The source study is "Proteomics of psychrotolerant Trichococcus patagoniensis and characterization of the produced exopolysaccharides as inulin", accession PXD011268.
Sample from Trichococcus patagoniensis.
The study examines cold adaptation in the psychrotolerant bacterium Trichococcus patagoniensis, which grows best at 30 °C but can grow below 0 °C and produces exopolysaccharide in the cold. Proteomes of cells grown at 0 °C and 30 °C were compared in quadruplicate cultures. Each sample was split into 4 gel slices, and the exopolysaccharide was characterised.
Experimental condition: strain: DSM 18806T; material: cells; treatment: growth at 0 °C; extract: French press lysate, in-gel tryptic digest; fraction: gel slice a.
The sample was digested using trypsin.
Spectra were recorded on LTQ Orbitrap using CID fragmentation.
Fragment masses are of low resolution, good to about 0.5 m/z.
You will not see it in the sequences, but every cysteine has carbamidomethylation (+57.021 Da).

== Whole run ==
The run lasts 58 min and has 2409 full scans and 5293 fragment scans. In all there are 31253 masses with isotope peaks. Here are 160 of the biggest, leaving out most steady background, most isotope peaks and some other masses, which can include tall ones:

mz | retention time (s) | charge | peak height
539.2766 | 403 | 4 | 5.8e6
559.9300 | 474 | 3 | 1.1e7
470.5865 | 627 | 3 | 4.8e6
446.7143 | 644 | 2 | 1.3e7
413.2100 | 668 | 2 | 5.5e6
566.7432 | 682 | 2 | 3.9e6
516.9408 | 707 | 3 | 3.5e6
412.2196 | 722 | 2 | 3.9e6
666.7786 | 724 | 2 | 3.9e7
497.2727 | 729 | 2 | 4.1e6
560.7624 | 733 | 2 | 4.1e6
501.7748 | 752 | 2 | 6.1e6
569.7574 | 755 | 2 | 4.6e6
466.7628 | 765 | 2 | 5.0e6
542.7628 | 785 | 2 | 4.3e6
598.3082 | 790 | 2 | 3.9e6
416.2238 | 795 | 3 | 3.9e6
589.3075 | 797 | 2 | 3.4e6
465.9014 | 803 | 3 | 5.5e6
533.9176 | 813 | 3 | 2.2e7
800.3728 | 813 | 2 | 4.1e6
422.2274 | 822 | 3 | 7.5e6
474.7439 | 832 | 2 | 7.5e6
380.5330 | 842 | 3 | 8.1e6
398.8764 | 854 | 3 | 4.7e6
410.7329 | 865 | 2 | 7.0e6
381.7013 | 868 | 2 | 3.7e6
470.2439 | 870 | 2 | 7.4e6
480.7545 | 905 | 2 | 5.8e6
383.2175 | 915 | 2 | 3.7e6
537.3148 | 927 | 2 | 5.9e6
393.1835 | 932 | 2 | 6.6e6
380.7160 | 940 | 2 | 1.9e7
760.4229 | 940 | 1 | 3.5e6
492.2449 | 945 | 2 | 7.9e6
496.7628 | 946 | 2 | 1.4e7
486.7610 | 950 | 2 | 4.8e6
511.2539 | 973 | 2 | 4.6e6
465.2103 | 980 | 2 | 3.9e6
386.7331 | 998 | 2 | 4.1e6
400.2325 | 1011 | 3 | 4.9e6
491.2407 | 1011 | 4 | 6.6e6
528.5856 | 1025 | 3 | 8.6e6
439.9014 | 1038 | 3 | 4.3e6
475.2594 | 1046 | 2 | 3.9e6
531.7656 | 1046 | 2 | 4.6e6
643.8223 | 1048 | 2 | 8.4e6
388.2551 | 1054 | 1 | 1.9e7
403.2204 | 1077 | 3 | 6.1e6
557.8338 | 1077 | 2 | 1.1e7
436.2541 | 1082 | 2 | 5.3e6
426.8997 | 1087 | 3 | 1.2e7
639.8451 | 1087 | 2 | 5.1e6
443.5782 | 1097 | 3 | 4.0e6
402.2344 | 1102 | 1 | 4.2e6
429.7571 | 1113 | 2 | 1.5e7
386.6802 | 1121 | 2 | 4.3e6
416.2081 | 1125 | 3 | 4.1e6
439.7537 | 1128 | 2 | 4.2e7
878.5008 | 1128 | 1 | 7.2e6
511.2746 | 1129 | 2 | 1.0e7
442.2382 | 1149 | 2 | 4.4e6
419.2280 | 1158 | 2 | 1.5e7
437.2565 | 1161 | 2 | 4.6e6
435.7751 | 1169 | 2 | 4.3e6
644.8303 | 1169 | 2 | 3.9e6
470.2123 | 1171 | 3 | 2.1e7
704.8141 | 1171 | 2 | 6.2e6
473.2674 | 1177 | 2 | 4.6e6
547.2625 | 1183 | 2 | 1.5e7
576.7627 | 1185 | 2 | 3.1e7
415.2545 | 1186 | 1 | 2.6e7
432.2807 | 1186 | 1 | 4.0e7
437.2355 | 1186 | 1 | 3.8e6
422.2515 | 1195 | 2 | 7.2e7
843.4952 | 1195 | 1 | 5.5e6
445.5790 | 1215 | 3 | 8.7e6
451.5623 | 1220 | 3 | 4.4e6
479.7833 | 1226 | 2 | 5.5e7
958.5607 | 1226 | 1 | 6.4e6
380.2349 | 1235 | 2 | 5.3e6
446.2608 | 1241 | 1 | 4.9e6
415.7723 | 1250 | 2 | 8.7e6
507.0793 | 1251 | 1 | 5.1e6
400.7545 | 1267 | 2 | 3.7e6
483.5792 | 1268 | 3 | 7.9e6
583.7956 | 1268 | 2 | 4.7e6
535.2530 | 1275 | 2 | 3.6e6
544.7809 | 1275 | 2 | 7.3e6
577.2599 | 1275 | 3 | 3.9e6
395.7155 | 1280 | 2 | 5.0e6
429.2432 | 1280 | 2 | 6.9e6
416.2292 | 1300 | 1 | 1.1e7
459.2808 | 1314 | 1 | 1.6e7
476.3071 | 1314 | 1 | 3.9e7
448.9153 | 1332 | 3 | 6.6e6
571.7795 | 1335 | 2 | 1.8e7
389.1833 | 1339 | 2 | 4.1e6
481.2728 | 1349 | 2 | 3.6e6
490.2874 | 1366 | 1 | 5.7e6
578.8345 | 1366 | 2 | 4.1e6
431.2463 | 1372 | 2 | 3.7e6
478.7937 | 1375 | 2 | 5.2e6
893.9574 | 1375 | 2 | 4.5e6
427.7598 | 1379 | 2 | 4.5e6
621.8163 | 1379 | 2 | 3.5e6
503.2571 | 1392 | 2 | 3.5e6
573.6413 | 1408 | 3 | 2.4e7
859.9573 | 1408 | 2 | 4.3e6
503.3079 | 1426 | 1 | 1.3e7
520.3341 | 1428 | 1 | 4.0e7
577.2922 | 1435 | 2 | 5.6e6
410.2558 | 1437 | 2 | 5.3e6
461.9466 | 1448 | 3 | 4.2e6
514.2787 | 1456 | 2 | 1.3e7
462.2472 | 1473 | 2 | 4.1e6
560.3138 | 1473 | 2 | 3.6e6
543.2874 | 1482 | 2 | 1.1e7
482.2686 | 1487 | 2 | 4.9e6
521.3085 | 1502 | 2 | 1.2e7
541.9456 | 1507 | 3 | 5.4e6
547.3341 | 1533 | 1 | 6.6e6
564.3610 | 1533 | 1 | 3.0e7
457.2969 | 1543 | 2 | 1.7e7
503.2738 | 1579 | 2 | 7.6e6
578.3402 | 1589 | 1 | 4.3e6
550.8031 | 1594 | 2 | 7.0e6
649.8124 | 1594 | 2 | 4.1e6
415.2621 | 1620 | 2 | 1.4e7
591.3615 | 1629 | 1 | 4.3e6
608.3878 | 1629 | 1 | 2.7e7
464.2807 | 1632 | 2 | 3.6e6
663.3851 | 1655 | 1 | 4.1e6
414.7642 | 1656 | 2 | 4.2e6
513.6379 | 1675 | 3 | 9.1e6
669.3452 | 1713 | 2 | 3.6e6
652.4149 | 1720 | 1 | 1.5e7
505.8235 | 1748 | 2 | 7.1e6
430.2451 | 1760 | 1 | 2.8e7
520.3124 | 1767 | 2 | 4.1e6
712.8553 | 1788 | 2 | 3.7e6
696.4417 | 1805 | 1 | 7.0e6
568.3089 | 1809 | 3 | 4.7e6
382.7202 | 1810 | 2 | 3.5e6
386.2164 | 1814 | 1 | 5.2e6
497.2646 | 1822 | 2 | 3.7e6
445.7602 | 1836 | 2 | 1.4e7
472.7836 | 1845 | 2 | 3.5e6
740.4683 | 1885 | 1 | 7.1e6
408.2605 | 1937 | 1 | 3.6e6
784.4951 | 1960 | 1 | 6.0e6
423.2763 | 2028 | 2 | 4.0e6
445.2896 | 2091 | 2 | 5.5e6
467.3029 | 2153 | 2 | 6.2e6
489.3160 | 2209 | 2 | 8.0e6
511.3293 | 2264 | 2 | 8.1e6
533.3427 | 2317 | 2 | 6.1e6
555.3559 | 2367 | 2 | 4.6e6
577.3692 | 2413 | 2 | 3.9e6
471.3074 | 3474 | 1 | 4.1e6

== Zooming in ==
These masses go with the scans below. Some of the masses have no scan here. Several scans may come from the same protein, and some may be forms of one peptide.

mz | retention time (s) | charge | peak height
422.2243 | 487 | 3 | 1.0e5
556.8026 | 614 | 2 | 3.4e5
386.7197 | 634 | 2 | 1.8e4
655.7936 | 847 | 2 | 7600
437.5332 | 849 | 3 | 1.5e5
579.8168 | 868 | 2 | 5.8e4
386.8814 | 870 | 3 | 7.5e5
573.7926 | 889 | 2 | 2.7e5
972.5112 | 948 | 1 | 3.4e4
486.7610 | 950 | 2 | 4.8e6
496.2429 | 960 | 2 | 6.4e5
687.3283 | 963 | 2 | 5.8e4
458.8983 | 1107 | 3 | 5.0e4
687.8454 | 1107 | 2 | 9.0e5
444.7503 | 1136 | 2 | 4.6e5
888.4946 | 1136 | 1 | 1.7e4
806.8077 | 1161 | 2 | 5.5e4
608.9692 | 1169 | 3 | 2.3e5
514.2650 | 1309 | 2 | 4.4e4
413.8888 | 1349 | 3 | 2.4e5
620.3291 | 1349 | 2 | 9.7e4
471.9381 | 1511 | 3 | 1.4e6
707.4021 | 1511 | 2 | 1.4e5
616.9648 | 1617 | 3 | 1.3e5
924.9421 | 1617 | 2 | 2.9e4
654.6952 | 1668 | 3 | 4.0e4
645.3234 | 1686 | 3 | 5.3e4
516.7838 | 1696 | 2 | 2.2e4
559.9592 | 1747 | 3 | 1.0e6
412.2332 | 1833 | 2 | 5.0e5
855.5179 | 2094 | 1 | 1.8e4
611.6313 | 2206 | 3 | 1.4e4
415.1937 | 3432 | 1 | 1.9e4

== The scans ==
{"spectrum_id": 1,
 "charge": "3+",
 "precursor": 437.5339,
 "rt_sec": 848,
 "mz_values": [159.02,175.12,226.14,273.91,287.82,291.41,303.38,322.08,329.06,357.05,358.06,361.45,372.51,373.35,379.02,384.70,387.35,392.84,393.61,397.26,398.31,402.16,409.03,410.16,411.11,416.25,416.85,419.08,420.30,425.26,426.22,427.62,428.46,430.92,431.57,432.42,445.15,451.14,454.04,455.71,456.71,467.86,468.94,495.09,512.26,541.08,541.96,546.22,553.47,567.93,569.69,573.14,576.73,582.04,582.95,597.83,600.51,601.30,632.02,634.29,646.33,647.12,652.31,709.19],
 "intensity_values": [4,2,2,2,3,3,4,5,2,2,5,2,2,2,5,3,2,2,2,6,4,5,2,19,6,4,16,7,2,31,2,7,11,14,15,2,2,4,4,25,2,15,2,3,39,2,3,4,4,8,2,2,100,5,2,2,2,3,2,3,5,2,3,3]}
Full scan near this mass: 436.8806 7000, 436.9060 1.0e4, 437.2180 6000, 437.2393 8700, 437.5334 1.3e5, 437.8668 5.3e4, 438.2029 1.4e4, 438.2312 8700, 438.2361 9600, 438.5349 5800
Suggested sequence: GTELDRGMM(+15.99)ER
Assignment confidence: probable
Other possibilities: none
Source protein: DNA-directed RNA polymerase subunit beta (rpoB, A0A2T5IJE2)
Marked peaks:
451.14 y3
455.71 y7++
512.26 y8++
576.73 y9++
159.02 b2
430.92 b8++
567.93 y9-H2O++
431.57 parent-H2O+++

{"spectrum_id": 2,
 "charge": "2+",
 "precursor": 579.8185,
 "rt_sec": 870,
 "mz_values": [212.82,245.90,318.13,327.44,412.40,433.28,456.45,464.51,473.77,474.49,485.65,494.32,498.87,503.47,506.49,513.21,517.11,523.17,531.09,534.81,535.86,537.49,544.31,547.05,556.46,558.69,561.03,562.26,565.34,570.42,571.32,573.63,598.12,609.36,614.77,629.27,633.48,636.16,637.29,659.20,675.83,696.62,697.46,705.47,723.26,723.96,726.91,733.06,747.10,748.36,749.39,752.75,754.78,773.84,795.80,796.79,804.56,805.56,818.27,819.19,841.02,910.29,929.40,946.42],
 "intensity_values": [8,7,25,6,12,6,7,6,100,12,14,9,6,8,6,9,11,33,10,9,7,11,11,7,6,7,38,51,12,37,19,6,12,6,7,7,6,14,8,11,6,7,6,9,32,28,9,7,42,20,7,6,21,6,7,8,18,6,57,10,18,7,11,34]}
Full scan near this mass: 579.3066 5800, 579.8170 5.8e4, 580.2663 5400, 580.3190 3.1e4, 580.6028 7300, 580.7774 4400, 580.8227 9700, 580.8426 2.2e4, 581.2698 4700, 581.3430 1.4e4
Suggested sequence: IVKAWQDNGK
Assignment confidence: confident
Other possibilities: none
Source protein: P-type Ca(2+) transporter (C8U37_10563, A0A2T5IMW7)
Marked peaks:
318.13 y3
561.03 y5
747.10 y6
818.27 y7
946.42 y8
473.77 y8++
523.17 y9++
212.82 b2
598.12 b5
570.42 parent-H2O++
819.19 y7 iso1

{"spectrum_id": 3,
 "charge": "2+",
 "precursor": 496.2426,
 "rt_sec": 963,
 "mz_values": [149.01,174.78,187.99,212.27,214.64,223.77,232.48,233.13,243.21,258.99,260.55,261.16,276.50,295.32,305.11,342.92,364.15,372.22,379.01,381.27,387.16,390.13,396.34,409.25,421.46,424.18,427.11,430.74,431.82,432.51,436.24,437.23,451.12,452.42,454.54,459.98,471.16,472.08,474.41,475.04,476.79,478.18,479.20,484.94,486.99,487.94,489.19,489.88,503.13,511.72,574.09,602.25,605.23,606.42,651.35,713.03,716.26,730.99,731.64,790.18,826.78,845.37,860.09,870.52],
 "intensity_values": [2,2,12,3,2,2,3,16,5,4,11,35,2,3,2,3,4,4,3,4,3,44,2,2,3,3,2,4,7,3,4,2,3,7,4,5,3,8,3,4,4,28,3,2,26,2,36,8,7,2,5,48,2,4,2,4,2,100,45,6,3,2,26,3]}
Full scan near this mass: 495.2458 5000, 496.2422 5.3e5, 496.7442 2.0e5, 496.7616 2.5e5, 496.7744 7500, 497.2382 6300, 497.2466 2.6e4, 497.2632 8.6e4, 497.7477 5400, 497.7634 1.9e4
Suggested sequence: MEEIVNEK
Assignment confidence: probable
Other possibilities: none
Source protein: Alanine--tRNA ligase (alaS, A0A2T5IR94)
Marked peaks:
390.13 y3
489.19 y4
602.25 y5
261.16 b2
503.13 b4
716.26 b6
845.37 b7
471.16 y4-H2O
472.08 y4-NH3
233.13 a2
486.99 parent-H2O++

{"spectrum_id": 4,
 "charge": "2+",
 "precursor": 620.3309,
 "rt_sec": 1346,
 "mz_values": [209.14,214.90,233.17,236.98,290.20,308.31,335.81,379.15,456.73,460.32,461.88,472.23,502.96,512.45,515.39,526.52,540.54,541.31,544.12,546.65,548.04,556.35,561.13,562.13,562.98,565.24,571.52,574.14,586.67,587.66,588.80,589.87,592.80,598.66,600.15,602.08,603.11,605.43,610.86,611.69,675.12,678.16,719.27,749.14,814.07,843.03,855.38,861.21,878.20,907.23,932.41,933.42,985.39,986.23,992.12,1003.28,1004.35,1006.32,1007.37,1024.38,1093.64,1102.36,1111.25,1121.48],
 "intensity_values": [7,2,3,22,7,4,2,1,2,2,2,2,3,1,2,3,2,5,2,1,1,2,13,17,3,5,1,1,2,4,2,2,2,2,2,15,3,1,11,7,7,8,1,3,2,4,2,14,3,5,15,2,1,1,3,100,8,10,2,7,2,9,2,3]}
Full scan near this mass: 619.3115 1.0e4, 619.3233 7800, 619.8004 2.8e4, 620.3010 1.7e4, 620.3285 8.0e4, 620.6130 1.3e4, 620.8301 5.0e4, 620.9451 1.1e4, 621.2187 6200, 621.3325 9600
Suggested sequence: HVAAWIAENTK
Assignment confidence: confident
Other possibilities: none
Source protein: Alanine--tRNA ligase (alaS, A0A2T5IR94)
Marked peaks:
562.13 y5
675.12 y6
861.21 y7
932.41 y8
1003.28 y9
1102.36 y10
236.98 b2
565.24 b5
678.16 b6
749.14 b7
878.20 b8
544.12 y5-H2O
610.86 parent-H2O++
562.98 y5 iso1
933.42 y8 iso1
1004.35 y9 iso1

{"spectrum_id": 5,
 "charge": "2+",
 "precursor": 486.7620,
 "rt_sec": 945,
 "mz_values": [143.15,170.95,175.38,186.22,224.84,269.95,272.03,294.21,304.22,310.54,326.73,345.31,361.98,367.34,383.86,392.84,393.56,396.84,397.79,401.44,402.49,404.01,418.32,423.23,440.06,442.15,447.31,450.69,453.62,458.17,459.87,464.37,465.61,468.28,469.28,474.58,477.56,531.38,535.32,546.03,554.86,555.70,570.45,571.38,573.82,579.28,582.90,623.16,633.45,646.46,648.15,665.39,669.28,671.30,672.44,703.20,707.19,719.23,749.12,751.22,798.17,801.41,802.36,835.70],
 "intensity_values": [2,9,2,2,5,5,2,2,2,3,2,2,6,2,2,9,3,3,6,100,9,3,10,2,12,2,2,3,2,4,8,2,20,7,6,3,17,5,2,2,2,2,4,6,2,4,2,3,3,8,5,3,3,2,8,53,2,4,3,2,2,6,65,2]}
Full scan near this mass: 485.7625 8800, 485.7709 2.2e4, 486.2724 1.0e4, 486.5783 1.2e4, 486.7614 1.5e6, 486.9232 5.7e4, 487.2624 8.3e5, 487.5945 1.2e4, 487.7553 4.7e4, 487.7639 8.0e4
Suggested sequence: AVVGDINER
Assignment confidence: confident
Other possibilities: none
Source protein: Protein translocase subunit SecA (secA, A0A2T5IMH3)
Marked peaks:
304.22 y2
418.32 y3
531.38 y4
703.20 y6
802.36 y7
401.44 y7++
170.95 b2
442.15 b5
669.28 b7
392.84 y7-H2O++
143.15 a2
477.56 parent-H2O++

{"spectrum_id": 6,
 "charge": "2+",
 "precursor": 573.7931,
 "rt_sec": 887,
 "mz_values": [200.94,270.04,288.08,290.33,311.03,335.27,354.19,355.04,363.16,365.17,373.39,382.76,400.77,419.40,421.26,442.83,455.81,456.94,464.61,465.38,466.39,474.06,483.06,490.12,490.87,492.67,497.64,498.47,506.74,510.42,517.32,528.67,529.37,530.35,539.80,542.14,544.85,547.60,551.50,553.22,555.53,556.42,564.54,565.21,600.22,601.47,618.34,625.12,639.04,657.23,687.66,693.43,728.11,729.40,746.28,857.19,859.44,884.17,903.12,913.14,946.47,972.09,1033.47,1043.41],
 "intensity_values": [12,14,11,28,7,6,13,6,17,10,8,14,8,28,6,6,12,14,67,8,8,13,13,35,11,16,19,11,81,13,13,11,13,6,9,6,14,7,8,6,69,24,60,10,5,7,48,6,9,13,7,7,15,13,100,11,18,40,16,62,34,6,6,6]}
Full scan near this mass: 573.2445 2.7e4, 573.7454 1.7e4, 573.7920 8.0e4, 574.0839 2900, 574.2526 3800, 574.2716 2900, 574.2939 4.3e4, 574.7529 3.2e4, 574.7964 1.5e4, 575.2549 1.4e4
Suggested sequence: LSSIQQAEDR
Assignment confidence: confident
Other possibilities: none
Source protein: Carbamoyl-phosphate synthase large subunit (C8U37_11389, A0A2T5IIM5)
Marked peaks:
290.33 y2
419.40 y3
490.12 y4
618.34 y5
746.28 y6
859.44 y7
946.47 y8
474.06 y8++
1033.47 y9
517.32 y9++
200.94 b2
288.08 b3
529.37 b5
657.23 b6
600.22 y5-H2O
729.40 y6-NH3
421.26 y7-H2O++
270.04 b3-H2O
373.39 a4
564.54 parent-H2O++

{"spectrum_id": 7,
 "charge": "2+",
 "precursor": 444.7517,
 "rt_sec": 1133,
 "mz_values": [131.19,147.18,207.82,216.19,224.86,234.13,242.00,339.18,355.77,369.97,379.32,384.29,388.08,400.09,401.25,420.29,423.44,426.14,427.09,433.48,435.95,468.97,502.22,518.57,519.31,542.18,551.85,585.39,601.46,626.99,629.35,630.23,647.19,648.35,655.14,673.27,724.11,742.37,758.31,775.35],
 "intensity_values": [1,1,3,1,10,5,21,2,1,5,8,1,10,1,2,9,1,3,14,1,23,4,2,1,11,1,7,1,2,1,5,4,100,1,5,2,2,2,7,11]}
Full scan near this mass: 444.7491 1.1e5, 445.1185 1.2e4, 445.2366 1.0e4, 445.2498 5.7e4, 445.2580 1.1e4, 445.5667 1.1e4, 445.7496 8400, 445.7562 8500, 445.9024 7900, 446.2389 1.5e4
Suggested sequence: IQQVWSK
Assignment confidence: confident
Other possibilities: none
Source protein: Protein translocase subunit SecA (secA, A0A2T5IMH3)
Marked peaks:
234.13 y2
420.29 y3
519.31 y4
647.19 y5
775.35 y6
388.08 y6++
242.00 b2
369.97 b3
468.97 b4
655.14 b5
629.35 y5-H2O
758.31 y6-NH3
379.32 y6-H2O++
224.86 b2-NH3
435.95 parent-H2O++
648.35 y5 iso1

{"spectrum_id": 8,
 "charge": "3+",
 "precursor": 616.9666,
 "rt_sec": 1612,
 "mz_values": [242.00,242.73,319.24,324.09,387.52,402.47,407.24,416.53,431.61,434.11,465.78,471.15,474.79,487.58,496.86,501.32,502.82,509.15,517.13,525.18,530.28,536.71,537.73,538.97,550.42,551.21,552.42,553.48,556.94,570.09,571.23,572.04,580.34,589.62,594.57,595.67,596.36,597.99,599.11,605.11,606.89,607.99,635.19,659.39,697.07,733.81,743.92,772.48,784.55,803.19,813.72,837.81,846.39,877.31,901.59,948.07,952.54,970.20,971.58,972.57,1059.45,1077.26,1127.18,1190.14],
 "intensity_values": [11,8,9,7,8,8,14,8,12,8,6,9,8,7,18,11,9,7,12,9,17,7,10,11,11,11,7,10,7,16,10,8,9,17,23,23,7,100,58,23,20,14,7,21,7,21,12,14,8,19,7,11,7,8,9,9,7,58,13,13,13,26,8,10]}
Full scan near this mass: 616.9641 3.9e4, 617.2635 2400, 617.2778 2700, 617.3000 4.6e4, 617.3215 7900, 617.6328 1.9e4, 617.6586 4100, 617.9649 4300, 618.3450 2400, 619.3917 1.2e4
Suggested sequence: DQGQTVTM(+15.99)AEIEQNIR
Assignment confidence: probable
Other possibilities: none
Source protein: Carbamoyl-phosphate synthase large subunit (C8U37_11389, A0A2T5IIM5)
Marked peaks:
659.39 y5
772.48 y6
901.59 y7
877.31 b8
474.79 b9++
465.78 b9-H2O++
1059.45 b10-H2O
530.28 b5 or y4

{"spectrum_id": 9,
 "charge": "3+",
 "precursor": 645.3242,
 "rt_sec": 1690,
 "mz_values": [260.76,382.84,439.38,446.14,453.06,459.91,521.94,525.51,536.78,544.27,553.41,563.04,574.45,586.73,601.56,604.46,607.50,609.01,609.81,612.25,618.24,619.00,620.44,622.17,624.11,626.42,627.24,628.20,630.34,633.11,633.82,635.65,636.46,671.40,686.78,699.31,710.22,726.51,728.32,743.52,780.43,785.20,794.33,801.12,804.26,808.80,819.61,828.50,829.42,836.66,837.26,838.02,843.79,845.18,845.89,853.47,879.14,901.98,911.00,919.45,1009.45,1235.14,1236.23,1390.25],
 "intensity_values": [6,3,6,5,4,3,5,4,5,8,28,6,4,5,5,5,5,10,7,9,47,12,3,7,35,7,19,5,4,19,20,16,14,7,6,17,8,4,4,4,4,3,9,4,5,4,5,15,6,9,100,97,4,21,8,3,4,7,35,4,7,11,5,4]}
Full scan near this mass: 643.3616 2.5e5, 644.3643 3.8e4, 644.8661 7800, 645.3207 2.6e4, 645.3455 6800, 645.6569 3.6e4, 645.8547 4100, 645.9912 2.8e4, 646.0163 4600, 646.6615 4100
Suggested sequence: LM(+15.99)STIHPEGNQFMIATK
Assignment confidence: confident
Other possibilities: none
Source protein: P-type Ca(2+) transporter (C8U37_10563, A0A2T5IMW7)
Marked peaks:
563.04 y5
710.22 y6
1009.45 y9
1235.14 y11
618.24 y11++
794.33 y14++
837.26 y15++
911.00 y16++
260.76 b2
699.31 b6
843.79 b15++
609.01 y11-H2O++
828.50 y15-H2O++ or y15-NH3++
1236.23 y11 iso1

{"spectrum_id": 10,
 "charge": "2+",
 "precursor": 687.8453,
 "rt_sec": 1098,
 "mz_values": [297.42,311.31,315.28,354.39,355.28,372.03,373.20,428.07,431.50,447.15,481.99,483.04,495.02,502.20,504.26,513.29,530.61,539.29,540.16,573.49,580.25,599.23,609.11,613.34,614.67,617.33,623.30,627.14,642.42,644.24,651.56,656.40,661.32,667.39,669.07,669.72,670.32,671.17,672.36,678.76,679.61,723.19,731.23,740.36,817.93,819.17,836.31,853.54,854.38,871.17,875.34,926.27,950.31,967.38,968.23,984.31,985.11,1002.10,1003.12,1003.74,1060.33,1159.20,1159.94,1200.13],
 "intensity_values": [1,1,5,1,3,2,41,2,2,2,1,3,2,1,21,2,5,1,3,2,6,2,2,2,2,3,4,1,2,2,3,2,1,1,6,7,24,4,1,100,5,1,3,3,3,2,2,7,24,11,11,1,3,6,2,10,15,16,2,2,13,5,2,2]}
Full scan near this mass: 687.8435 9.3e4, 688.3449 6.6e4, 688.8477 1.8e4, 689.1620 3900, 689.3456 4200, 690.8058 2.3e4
Suggested sequence: QSVGQGSNIMPTR
Assignment confidence: confident
Other possibilities: none
Source protein: Protein translocase subunit SecA (secA, A0A2T5IMH3)
Marked peaks:
373.20 y3
504.26 y4
617.33 y5
731.23 y6
875.34 y8
1060.33 y10
530.61 y10++
580.25 y11++
372.03 b4
644.24 b7
871.17 b9
1002.10 b10
483.04 b5-NH3
540.16 b6-NH3
740.36 b8-H2O
854.38 b9-NH3
984.31 b10-H2O
985.11 b10-NH3 or y9-H2O
678.76 parent-H2O++
1003.12 b10 iso1

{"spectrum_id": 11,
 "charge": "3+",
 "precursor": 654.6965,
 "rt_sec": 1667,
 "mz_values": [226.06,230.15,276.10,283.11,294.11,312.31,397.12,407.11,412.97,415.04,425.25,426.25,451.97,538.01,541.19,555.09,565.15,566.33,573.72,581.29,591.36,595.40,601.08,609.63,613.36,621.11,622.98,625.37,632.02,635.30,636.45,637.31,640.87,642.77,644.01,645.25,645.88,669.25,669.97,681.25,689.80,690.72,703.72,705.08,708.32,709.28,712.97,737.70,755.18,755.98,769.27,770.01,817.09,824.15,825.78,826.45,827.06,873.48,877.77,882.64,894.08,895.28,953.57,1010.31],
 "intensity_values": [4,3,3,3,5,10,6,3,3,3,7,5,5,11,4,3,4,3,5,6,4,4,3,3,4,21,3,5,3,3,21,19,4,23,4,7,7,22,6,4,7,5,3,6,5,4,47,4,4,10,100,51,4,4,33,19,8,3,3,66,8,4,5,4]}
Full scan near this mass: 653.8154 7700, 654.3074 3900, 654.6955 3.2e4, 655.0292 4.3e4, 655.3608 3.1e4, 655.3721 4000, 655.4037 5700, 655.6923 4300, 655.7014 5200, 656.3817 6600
Suggested sequence: TPLIISGQAEKSTALYNR
Assignment confidence: confident
Other possibilities: none
Source protein: Protein translocase subunit SecA (secA, A0A2T5IMH3)
Marked peaks:
636.45 y5
640.87 y11++
669.25 y12++
712.97 y13++
769.27 y14++
825.78 y15++
882.64 y16++
621.11 y17+++
312.31 b3
425.25 b4
625.37 b6
755.98 b15++

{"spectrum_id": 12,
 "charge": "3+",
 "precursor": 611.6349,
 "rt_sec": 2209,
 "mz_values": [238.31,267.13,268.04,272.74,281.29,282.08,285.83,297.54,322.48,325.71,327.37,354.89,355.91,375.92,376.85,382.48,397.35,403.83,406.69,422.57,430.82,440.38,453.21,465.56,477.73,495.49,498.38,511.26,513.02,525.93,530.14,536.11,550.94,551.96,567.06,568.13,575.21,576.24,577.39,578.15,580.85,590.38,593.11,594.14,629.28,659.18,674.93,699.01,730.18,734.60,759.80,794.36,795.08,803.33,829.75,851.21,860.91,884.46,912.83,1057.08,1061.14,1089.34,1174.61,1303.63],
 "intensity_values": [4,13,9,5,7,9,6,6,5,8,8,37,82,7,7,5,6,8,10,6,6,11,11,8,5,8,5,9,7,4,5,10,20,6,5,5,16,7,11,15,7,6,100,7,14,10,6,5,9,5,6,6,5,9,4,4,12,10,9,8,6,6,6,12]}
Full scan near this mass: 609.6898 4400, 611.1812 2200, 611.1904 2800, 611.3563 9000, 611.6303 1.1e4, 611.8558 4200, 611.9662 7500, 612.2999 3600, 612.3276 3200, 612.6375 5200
Suggested sequence: DQGQTVTMAEIEQNIR
Assignment confidence: probable
Other possibilities: none
Source protein: Carbamoyl-phosphate synthase large subunit (C8U37_11389, A0A2T5IIM5)
Marked peaks:
659.18 y5
629.28 b6
730.18 b7
1174.61 b11
829.75 b15++
884.46 y7-NH3
1303.63 y11 or b12

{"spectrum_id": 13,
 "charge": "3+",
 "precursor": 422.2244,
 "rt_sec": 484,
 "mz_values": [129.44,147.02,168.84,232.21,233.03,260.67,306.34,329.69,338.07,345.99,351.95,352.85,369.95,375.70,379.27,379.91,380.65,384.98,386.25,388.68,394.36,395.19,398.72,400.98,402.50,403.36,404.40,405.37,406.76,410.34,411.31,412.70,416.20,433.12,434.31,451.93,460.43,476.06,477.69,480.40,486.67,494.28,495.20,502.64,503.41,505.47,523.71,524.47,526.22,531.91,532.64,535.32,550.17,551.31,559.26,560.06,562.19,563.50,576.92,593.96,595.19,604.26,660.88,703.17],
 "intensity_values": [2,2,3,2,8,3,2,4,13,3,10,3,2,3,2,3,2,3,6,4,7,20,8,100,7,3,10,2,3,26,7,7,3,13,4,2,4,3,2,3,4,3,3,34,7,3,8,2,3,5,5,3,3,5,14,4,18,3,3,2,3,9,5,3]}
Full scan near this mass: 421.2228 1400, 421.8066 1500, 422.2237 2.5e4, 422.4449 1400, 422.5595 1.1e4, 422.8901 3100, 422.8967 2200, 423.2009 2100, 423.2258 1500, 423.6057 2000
Suggested sequence: M(+15.99)LSKQVESAQK
Assignment confidence: confident
Other possibilities: none
Source protein: Protein translocase subunit SecA (secA, A0A2T5IMH3)
Marked peaks:
147.02 y1
433.12 y4
562.19 y5
395.19 y7++
502.64 y9++
559.26 y10++
604.26 b5
351.95 b6++
434.31 y4 iso1

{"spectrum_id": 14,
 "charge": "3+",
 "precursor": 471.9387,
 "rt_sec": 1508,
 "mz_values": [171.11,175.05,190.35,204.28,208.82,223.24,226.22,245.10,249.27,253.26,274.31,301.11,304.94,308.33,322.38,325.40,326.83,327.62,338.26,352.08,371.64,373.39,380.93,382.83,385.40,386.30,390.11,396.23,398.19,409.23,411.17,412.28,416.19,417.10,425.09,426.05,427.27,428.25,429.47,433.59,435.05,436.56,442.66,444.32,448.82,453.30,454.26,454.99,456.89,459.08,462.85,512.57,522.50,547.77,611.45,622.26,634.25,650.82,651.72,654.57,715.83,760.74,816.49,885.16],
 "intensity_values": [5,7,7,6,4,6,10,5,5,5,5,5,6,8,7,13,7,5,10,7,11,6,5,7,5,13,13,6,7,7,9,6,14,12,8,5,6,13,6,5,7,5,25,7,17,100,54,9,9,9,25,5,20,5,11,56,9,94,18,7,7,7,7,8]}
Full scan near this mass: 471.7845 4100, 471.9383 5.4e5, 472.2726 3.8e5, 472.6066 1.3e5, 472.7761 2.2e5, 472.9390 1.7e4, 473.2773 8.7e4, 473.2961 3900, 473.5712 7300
Suggested sequence: IGAEVKDGDILVGK
Assignment confidence: confident
Other possibilities: none
Source protein: DNA-directed RNA polymerase subunit beta (rpoB, A0A2T5IJE2)
Marked peaks:
204.28 y2
416.19 y4
816.49 y8
522.50 y10++
622.26 y12++
650.82 y13++
171.11 b2
634.25 b13++

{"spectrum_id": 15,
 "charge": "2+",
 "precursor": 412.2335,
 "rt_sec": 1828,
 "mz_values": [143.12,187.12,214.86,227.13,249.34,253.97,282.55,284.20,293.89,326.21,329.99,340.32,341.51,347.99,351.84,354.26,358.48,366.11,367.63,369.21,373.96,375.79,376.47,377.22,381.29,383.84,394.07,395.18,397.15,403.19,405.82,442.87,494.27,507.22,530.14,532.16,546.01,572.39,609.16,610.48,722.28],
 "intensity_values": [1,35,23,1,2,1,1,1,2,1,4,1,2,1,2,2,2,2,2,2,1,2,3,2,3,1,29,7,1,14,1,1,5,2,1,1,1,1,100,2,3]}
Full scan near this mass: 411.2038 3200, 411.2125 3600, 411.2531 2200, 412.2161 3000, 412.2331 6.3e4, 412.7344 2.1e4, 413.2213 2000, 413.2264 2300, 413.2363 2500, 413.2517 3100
Suggested sequence: TLDISFK
Assignment confidence: likely
Other possibilities: none
Source protein: Alanine--tRNA ligase (alaS, A0A2T5IR94), if the peptide is right
Marked peaks:
293.89 y2
381.29 y3
494.27 y4
609.16 y5
722.28 y6
214.86 b2
329.99 b3
187.12 a2
403.19 parent-H2O++

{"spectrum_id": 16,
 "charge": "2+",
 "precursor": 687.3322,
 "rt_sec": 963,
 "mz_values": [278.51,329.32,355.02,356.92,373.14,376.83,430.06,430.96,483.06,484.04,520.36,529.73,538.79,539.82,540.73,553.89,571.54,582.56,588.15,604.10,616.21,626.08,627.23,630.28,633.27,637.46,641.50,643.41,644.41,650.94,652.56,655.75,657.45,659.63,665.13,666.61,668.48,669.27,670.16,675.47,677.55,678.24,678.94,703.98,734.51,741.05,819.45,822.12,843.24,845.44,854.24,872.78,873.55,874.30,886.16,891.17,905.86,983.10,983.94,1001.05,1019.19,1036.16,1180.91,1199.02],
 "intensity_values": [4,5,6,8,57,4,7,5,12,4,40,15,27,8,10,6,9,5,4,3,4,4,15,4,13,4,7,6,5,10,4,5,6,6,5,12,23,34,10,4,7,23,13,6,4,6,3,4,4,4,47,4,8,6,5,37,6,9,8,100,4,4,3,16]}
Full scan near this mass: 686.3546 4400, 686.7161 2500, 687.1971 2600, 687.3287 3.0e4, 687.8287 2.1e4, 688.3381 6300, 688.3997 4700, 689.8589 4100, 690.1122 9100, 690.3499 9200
Suggested sequence: (-17.03)-QSVGQGSNIM(+15.99)PTR
Assignment confidence: confident
Other possibilities: none
Source protein: Protein translocase subunit SecA (secA, A0A2T5IMH3)
Marked peaks:
373.14 y3
520.36 y4
633.27 y5
891.17 y8
538.79 y10++
483.06 b5
627.23 b7
854.24 b9
1001.05 b10
616.21 y5-NH3
874.30 y8-NH3
529.73 y10-H2O++
678.24 parent-H2O++
484.04 b5 iso1

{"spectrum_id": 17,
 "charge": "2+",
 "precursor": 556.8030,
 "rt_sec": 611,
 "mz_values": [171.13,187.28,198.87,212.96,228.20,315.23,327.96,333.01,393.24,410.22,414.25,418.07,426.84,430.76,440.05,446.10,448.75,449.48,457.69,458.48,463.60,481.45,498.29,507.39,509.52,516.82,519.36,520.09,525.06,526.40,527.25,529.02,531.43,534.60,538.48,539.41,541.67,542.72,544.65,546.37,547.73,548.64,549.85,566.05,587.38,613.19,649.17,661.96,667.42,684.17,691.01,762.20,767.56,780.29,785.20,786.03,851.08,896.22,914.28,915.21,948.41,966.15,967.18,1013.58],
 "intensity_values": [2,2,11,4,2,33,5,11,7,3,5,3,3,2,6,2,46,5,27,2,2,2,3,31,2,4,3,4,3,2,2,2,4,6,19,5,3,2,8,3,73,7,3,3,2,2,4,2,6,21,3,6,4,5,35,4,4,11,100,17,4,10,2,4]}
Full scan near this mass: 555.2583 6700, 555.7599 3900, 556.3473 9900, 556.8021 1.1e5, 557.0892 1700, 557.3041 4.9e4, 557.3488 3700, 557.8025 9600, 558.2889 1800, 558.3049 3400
Suggested sequence: VVETHTIGEK
Assignment confidence: confident
Other possibilities: none
Source protein: Protein translocase subunit SecA (secA, A0A2T5IMH3)
Marked peaks:
333.01 y3
446.10 y4
684.17 y6
785.20 y7
914.28 y8
457.69 y8++
507.39 y9++
198.87 b2
327.96 b3
566.05 b5
780.29 b7
966.15 b9
896.22 y8-H2O
448.75 y8-H2O++
649.17 b6-H2O
762.20 b7-H2O
547.73 parent-H2O++
786.03 y7 iso1
915.21 y8 iso1
967.18 b9 iso1

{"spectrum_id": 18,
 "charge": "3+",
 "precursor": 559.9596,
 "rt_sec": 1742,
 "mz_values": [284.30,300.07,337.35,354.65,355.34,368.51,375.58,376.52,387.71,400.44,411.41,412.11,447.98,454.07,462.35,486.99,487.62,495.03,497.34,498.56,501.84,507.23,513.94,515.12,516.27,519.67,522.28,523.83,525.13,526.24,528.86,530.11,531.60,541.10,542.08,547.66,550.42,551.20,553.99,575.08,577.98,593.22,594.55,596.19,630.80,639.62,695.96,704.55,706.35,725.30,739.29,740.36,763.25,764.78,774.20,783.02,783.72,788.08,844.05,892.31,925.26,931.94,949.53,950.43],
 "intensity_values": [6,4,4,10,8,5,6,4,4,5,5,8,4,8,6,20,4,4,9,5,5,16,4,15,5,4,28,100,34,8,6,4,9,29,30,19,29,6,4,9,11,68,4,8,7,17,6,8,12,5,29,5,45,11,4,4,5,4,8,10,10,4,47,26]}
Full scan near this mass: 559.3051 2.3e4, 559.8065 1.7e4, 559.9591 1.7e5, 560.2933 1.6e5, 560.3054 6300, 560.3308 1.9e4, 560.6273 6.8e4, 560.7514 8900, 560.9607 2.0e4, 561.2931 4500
Suggested sequence: LSSIQQAEDRDLFR
Assignment confidence: probable
Other possibilities: none
Source protein: Carbamoyl-phosphate synthase large subunit (C8U37_11389, A0A2T5IIM5)
Marked peaks:
550.42 y4
706.35 y5
575.08 y9++
639.62 y10++
695.96 y11++
739.29 y12++
783.02 y13++
522.28 y13+++
486.99 b9++

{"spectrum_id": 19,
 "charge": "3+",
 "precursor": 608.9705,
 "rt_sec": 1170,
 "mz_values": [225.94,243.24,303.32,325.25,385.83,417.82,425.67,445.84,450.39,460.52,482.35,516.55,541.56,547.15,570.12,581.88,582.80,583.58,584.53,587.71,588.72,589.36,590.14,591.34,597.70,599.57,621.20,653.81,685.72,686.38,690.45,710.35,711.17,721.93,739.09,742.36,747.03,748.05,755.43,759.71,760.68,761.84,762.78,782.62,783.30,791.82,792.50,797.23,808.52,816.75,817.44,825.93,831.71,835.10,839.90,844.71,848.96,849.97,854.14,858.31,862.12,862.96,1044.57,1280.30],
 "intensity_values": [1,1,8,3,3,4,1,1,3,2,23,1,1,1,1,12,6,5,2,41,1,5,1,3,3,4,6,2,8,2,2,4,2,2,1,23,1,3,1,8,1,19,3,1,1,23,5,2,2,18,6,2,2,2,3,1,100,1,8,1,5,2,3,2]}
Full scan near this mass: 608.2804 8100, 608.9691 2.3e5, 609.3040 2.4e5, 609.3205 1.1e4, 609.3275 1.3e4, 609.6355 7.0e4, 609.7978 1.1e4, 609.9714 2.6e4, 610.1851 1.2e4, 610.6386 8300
Suggested sequence: KNVLEYDEVM(+15.99)REQR
Assignment confidence: confident
Other possibilities: none
Source protein: Protein translocase subunit SecA (secA, A0A2T5IMH3)
Marked peaks:
303.32 y2
417.82 y6++
482.35 y7++
621.20 y9++
685.72 y10++
742.36 y11++
791.82 y12++
848.96 y13++
761.84 b12++
825.93 b13++
839.90 y13-H2O++
325.25 b3-NH3
816.75 b13-H2O++

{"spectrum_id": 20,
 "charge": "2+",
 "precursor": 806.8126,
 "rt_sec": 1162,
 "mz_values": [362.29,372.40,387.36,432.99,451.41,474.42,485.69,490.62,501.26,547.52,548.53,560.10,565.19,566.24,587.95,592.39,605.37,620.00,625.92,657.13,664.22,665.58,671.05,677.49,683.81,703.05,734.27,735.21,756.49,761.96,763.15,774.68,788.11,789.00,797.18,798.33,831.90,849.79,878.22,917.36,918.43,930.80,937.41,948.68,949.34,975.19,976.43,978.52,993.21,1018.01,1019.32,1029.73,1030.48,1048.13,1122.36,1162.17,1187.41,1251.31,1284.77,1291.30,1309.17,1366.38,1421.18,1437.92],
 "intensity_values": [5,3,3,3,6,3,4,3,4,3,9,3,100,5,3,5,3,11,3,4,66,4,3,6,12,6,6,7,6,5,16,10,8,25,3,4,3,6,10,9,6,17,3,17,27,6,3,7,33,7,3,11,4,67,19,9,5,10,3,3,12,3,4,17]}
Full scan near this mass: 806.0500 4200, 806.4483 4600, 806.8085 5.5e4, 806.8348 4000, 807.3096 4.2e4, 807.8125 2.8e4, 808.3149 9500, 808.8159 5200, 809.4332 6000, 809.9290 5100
Suggested sequence: DMDEEDDVVNM(+15.99)ER
Assignment confidence: confident
Other possibilities: none
Source protein: DNA-directed RNA polymerase subunit beta (rpoB, A0A2T5IJE2)
Marked peaks:
565.19 y4
664.22 y5
763.15 y6
878.22 y7
993.21 y8
1122.36 y9
1251.31 y10
1366.38 y11
683.81 y11++
620.00 b5
735.21 b6
949.34 b8
1048.13 b9
1162.17 b10
1309.17 b11
432.99 y3-H2O
975.19 y8-H2O
1291.30 b11-H2O
1421.18 b12-NH3
566.24 y4 iso1

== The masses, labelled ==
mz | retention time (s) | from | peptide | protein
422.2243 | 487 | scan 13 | M(+15.99)LSKQVESAQK | secA
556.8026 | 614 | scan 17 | VVETHTIGEK | secA
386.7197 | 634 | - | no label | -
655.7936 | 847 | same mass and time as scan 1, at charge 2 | GTELDRGMM(+15.99)ER | rpoB
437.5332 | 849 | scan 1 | GTELDRGMM(+15.99)ER | rpoB
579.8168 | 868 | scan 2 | IVKAWQDNGK | P-type Ca(2+) transporter (A0A2T5IMW7)
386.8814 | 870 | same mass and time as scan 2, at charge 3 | IVKAWQDNGK | P-type Ca(2+) transporter (A0A2T5IMW7)
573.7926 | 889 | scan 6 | LSSIQQAEDR | Carbamoyl-phosphate synthase large subunit (A0A2T5IIM5)
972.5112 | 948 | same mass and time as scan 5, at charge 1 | AVVGDINER | secA
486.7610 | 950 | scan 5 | AVVGDINER | secA
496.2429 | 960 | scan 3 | MEEIVNEK | alaS
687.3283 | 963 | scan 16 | (-17.03)-QSVGQGSNIM(+15.99)PTR | secA
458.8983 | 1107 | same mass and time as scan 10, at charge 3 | QSVGQGSNIMPTR | secA
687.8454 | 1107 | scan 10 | QSVGQGSNIMPTR | secA
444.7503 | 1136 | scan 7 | IQQVWSK | secA
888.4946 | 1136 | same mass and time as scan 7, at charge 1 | IQQVWSK | secA
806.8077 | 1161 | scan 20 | DMDEEDDVVNM(+15.99)ER | rpoB
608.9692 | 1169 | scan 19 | KNVLEYDEVM(+15.99)REQR | secA
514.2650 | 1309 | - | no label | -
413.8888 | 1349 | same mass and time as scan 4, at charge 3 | HVAAWIAENTK | alaS
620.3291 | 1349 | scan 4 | HVAAWIAENTK | alaS
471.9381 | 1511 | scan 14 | IGAEVKDGDILVGK | rpoB
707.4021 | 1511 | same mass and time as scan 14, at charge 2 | IGAEVKDGDILVGK | rpoB
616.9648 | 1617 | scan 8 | DQGQTVTM(+15.99)AEIEQNIR | Carbamoyl-phosphate synthase large subunit (A0A2T5IIM5)
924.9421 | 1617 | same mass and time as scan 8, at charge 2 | DQGQTVTM(+15.99)AEIEQNIR | Carbamoyl-phosphate synthase large subunit (A0A2T5IIM5)
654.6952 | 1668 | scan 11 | TPLIISGQAEKSTALYNR | secA
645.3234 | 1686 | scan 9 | LM(+15.99)STIHPEGNQFMIATK | P-type Ca(2+) transporter (A0A2T5IMW7)
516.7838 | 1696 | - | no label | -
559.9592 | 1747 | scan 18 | LSSIQQAEDRDLFR | Carbamoyl-phosphate synthase large subunit (A0A2T5IIM5)
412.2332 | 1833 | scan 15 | TLDISFK (uncertain) | alaS, if the peptide is right
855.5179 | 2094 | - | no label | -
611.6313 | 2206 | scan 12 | DQGQTVTMAEIEQNIR | Carbamoyl-phosphate synthase large subunit (A0A2T5IIM5)
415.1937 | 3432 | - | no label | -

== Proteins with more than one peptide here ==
- Scans 1, 14 and 20: 3 peptides of DNA-directed RNA polymerase subunit beta (rpoB, A0A2T5IJE2). These scans cover residues 312-322, 828-841 and 1152-1164 of its 1175 residues.
- Scans 2 and 9: 2 peptides of P-type Ca(2+) transporter (C8U37_10563, A0A2T5IMW7). These scans cover residues 426-442 and 605-614 of its 890 residues.
- Scans 3 and 4: 2 peptides of Alanine--tRNA ligase (alaS, A0A2T5IR94). These scans cover residues 617-624 and 873-883 of its 883 residues. Scan 15 may belong here too.
- Scans 5, 7, 10, 11, 13, 16, 17 and 19: 7 peptides of Protein translocase subunit SecA (secA, A0A2T5IMH3). These scans cover residues 219-236, 417-425, 554-560, 576-586, 597-610, 642-651 and 789-801 of its 849 residues.
- Scans 6, 8, 12 and 18: 3 peptides of Carbamoyl-phosphate synthase large subunit (C8U37_11389, A0A2T5IIM5). These scans cover residues 120-133 and 412-427 of its 483 residues.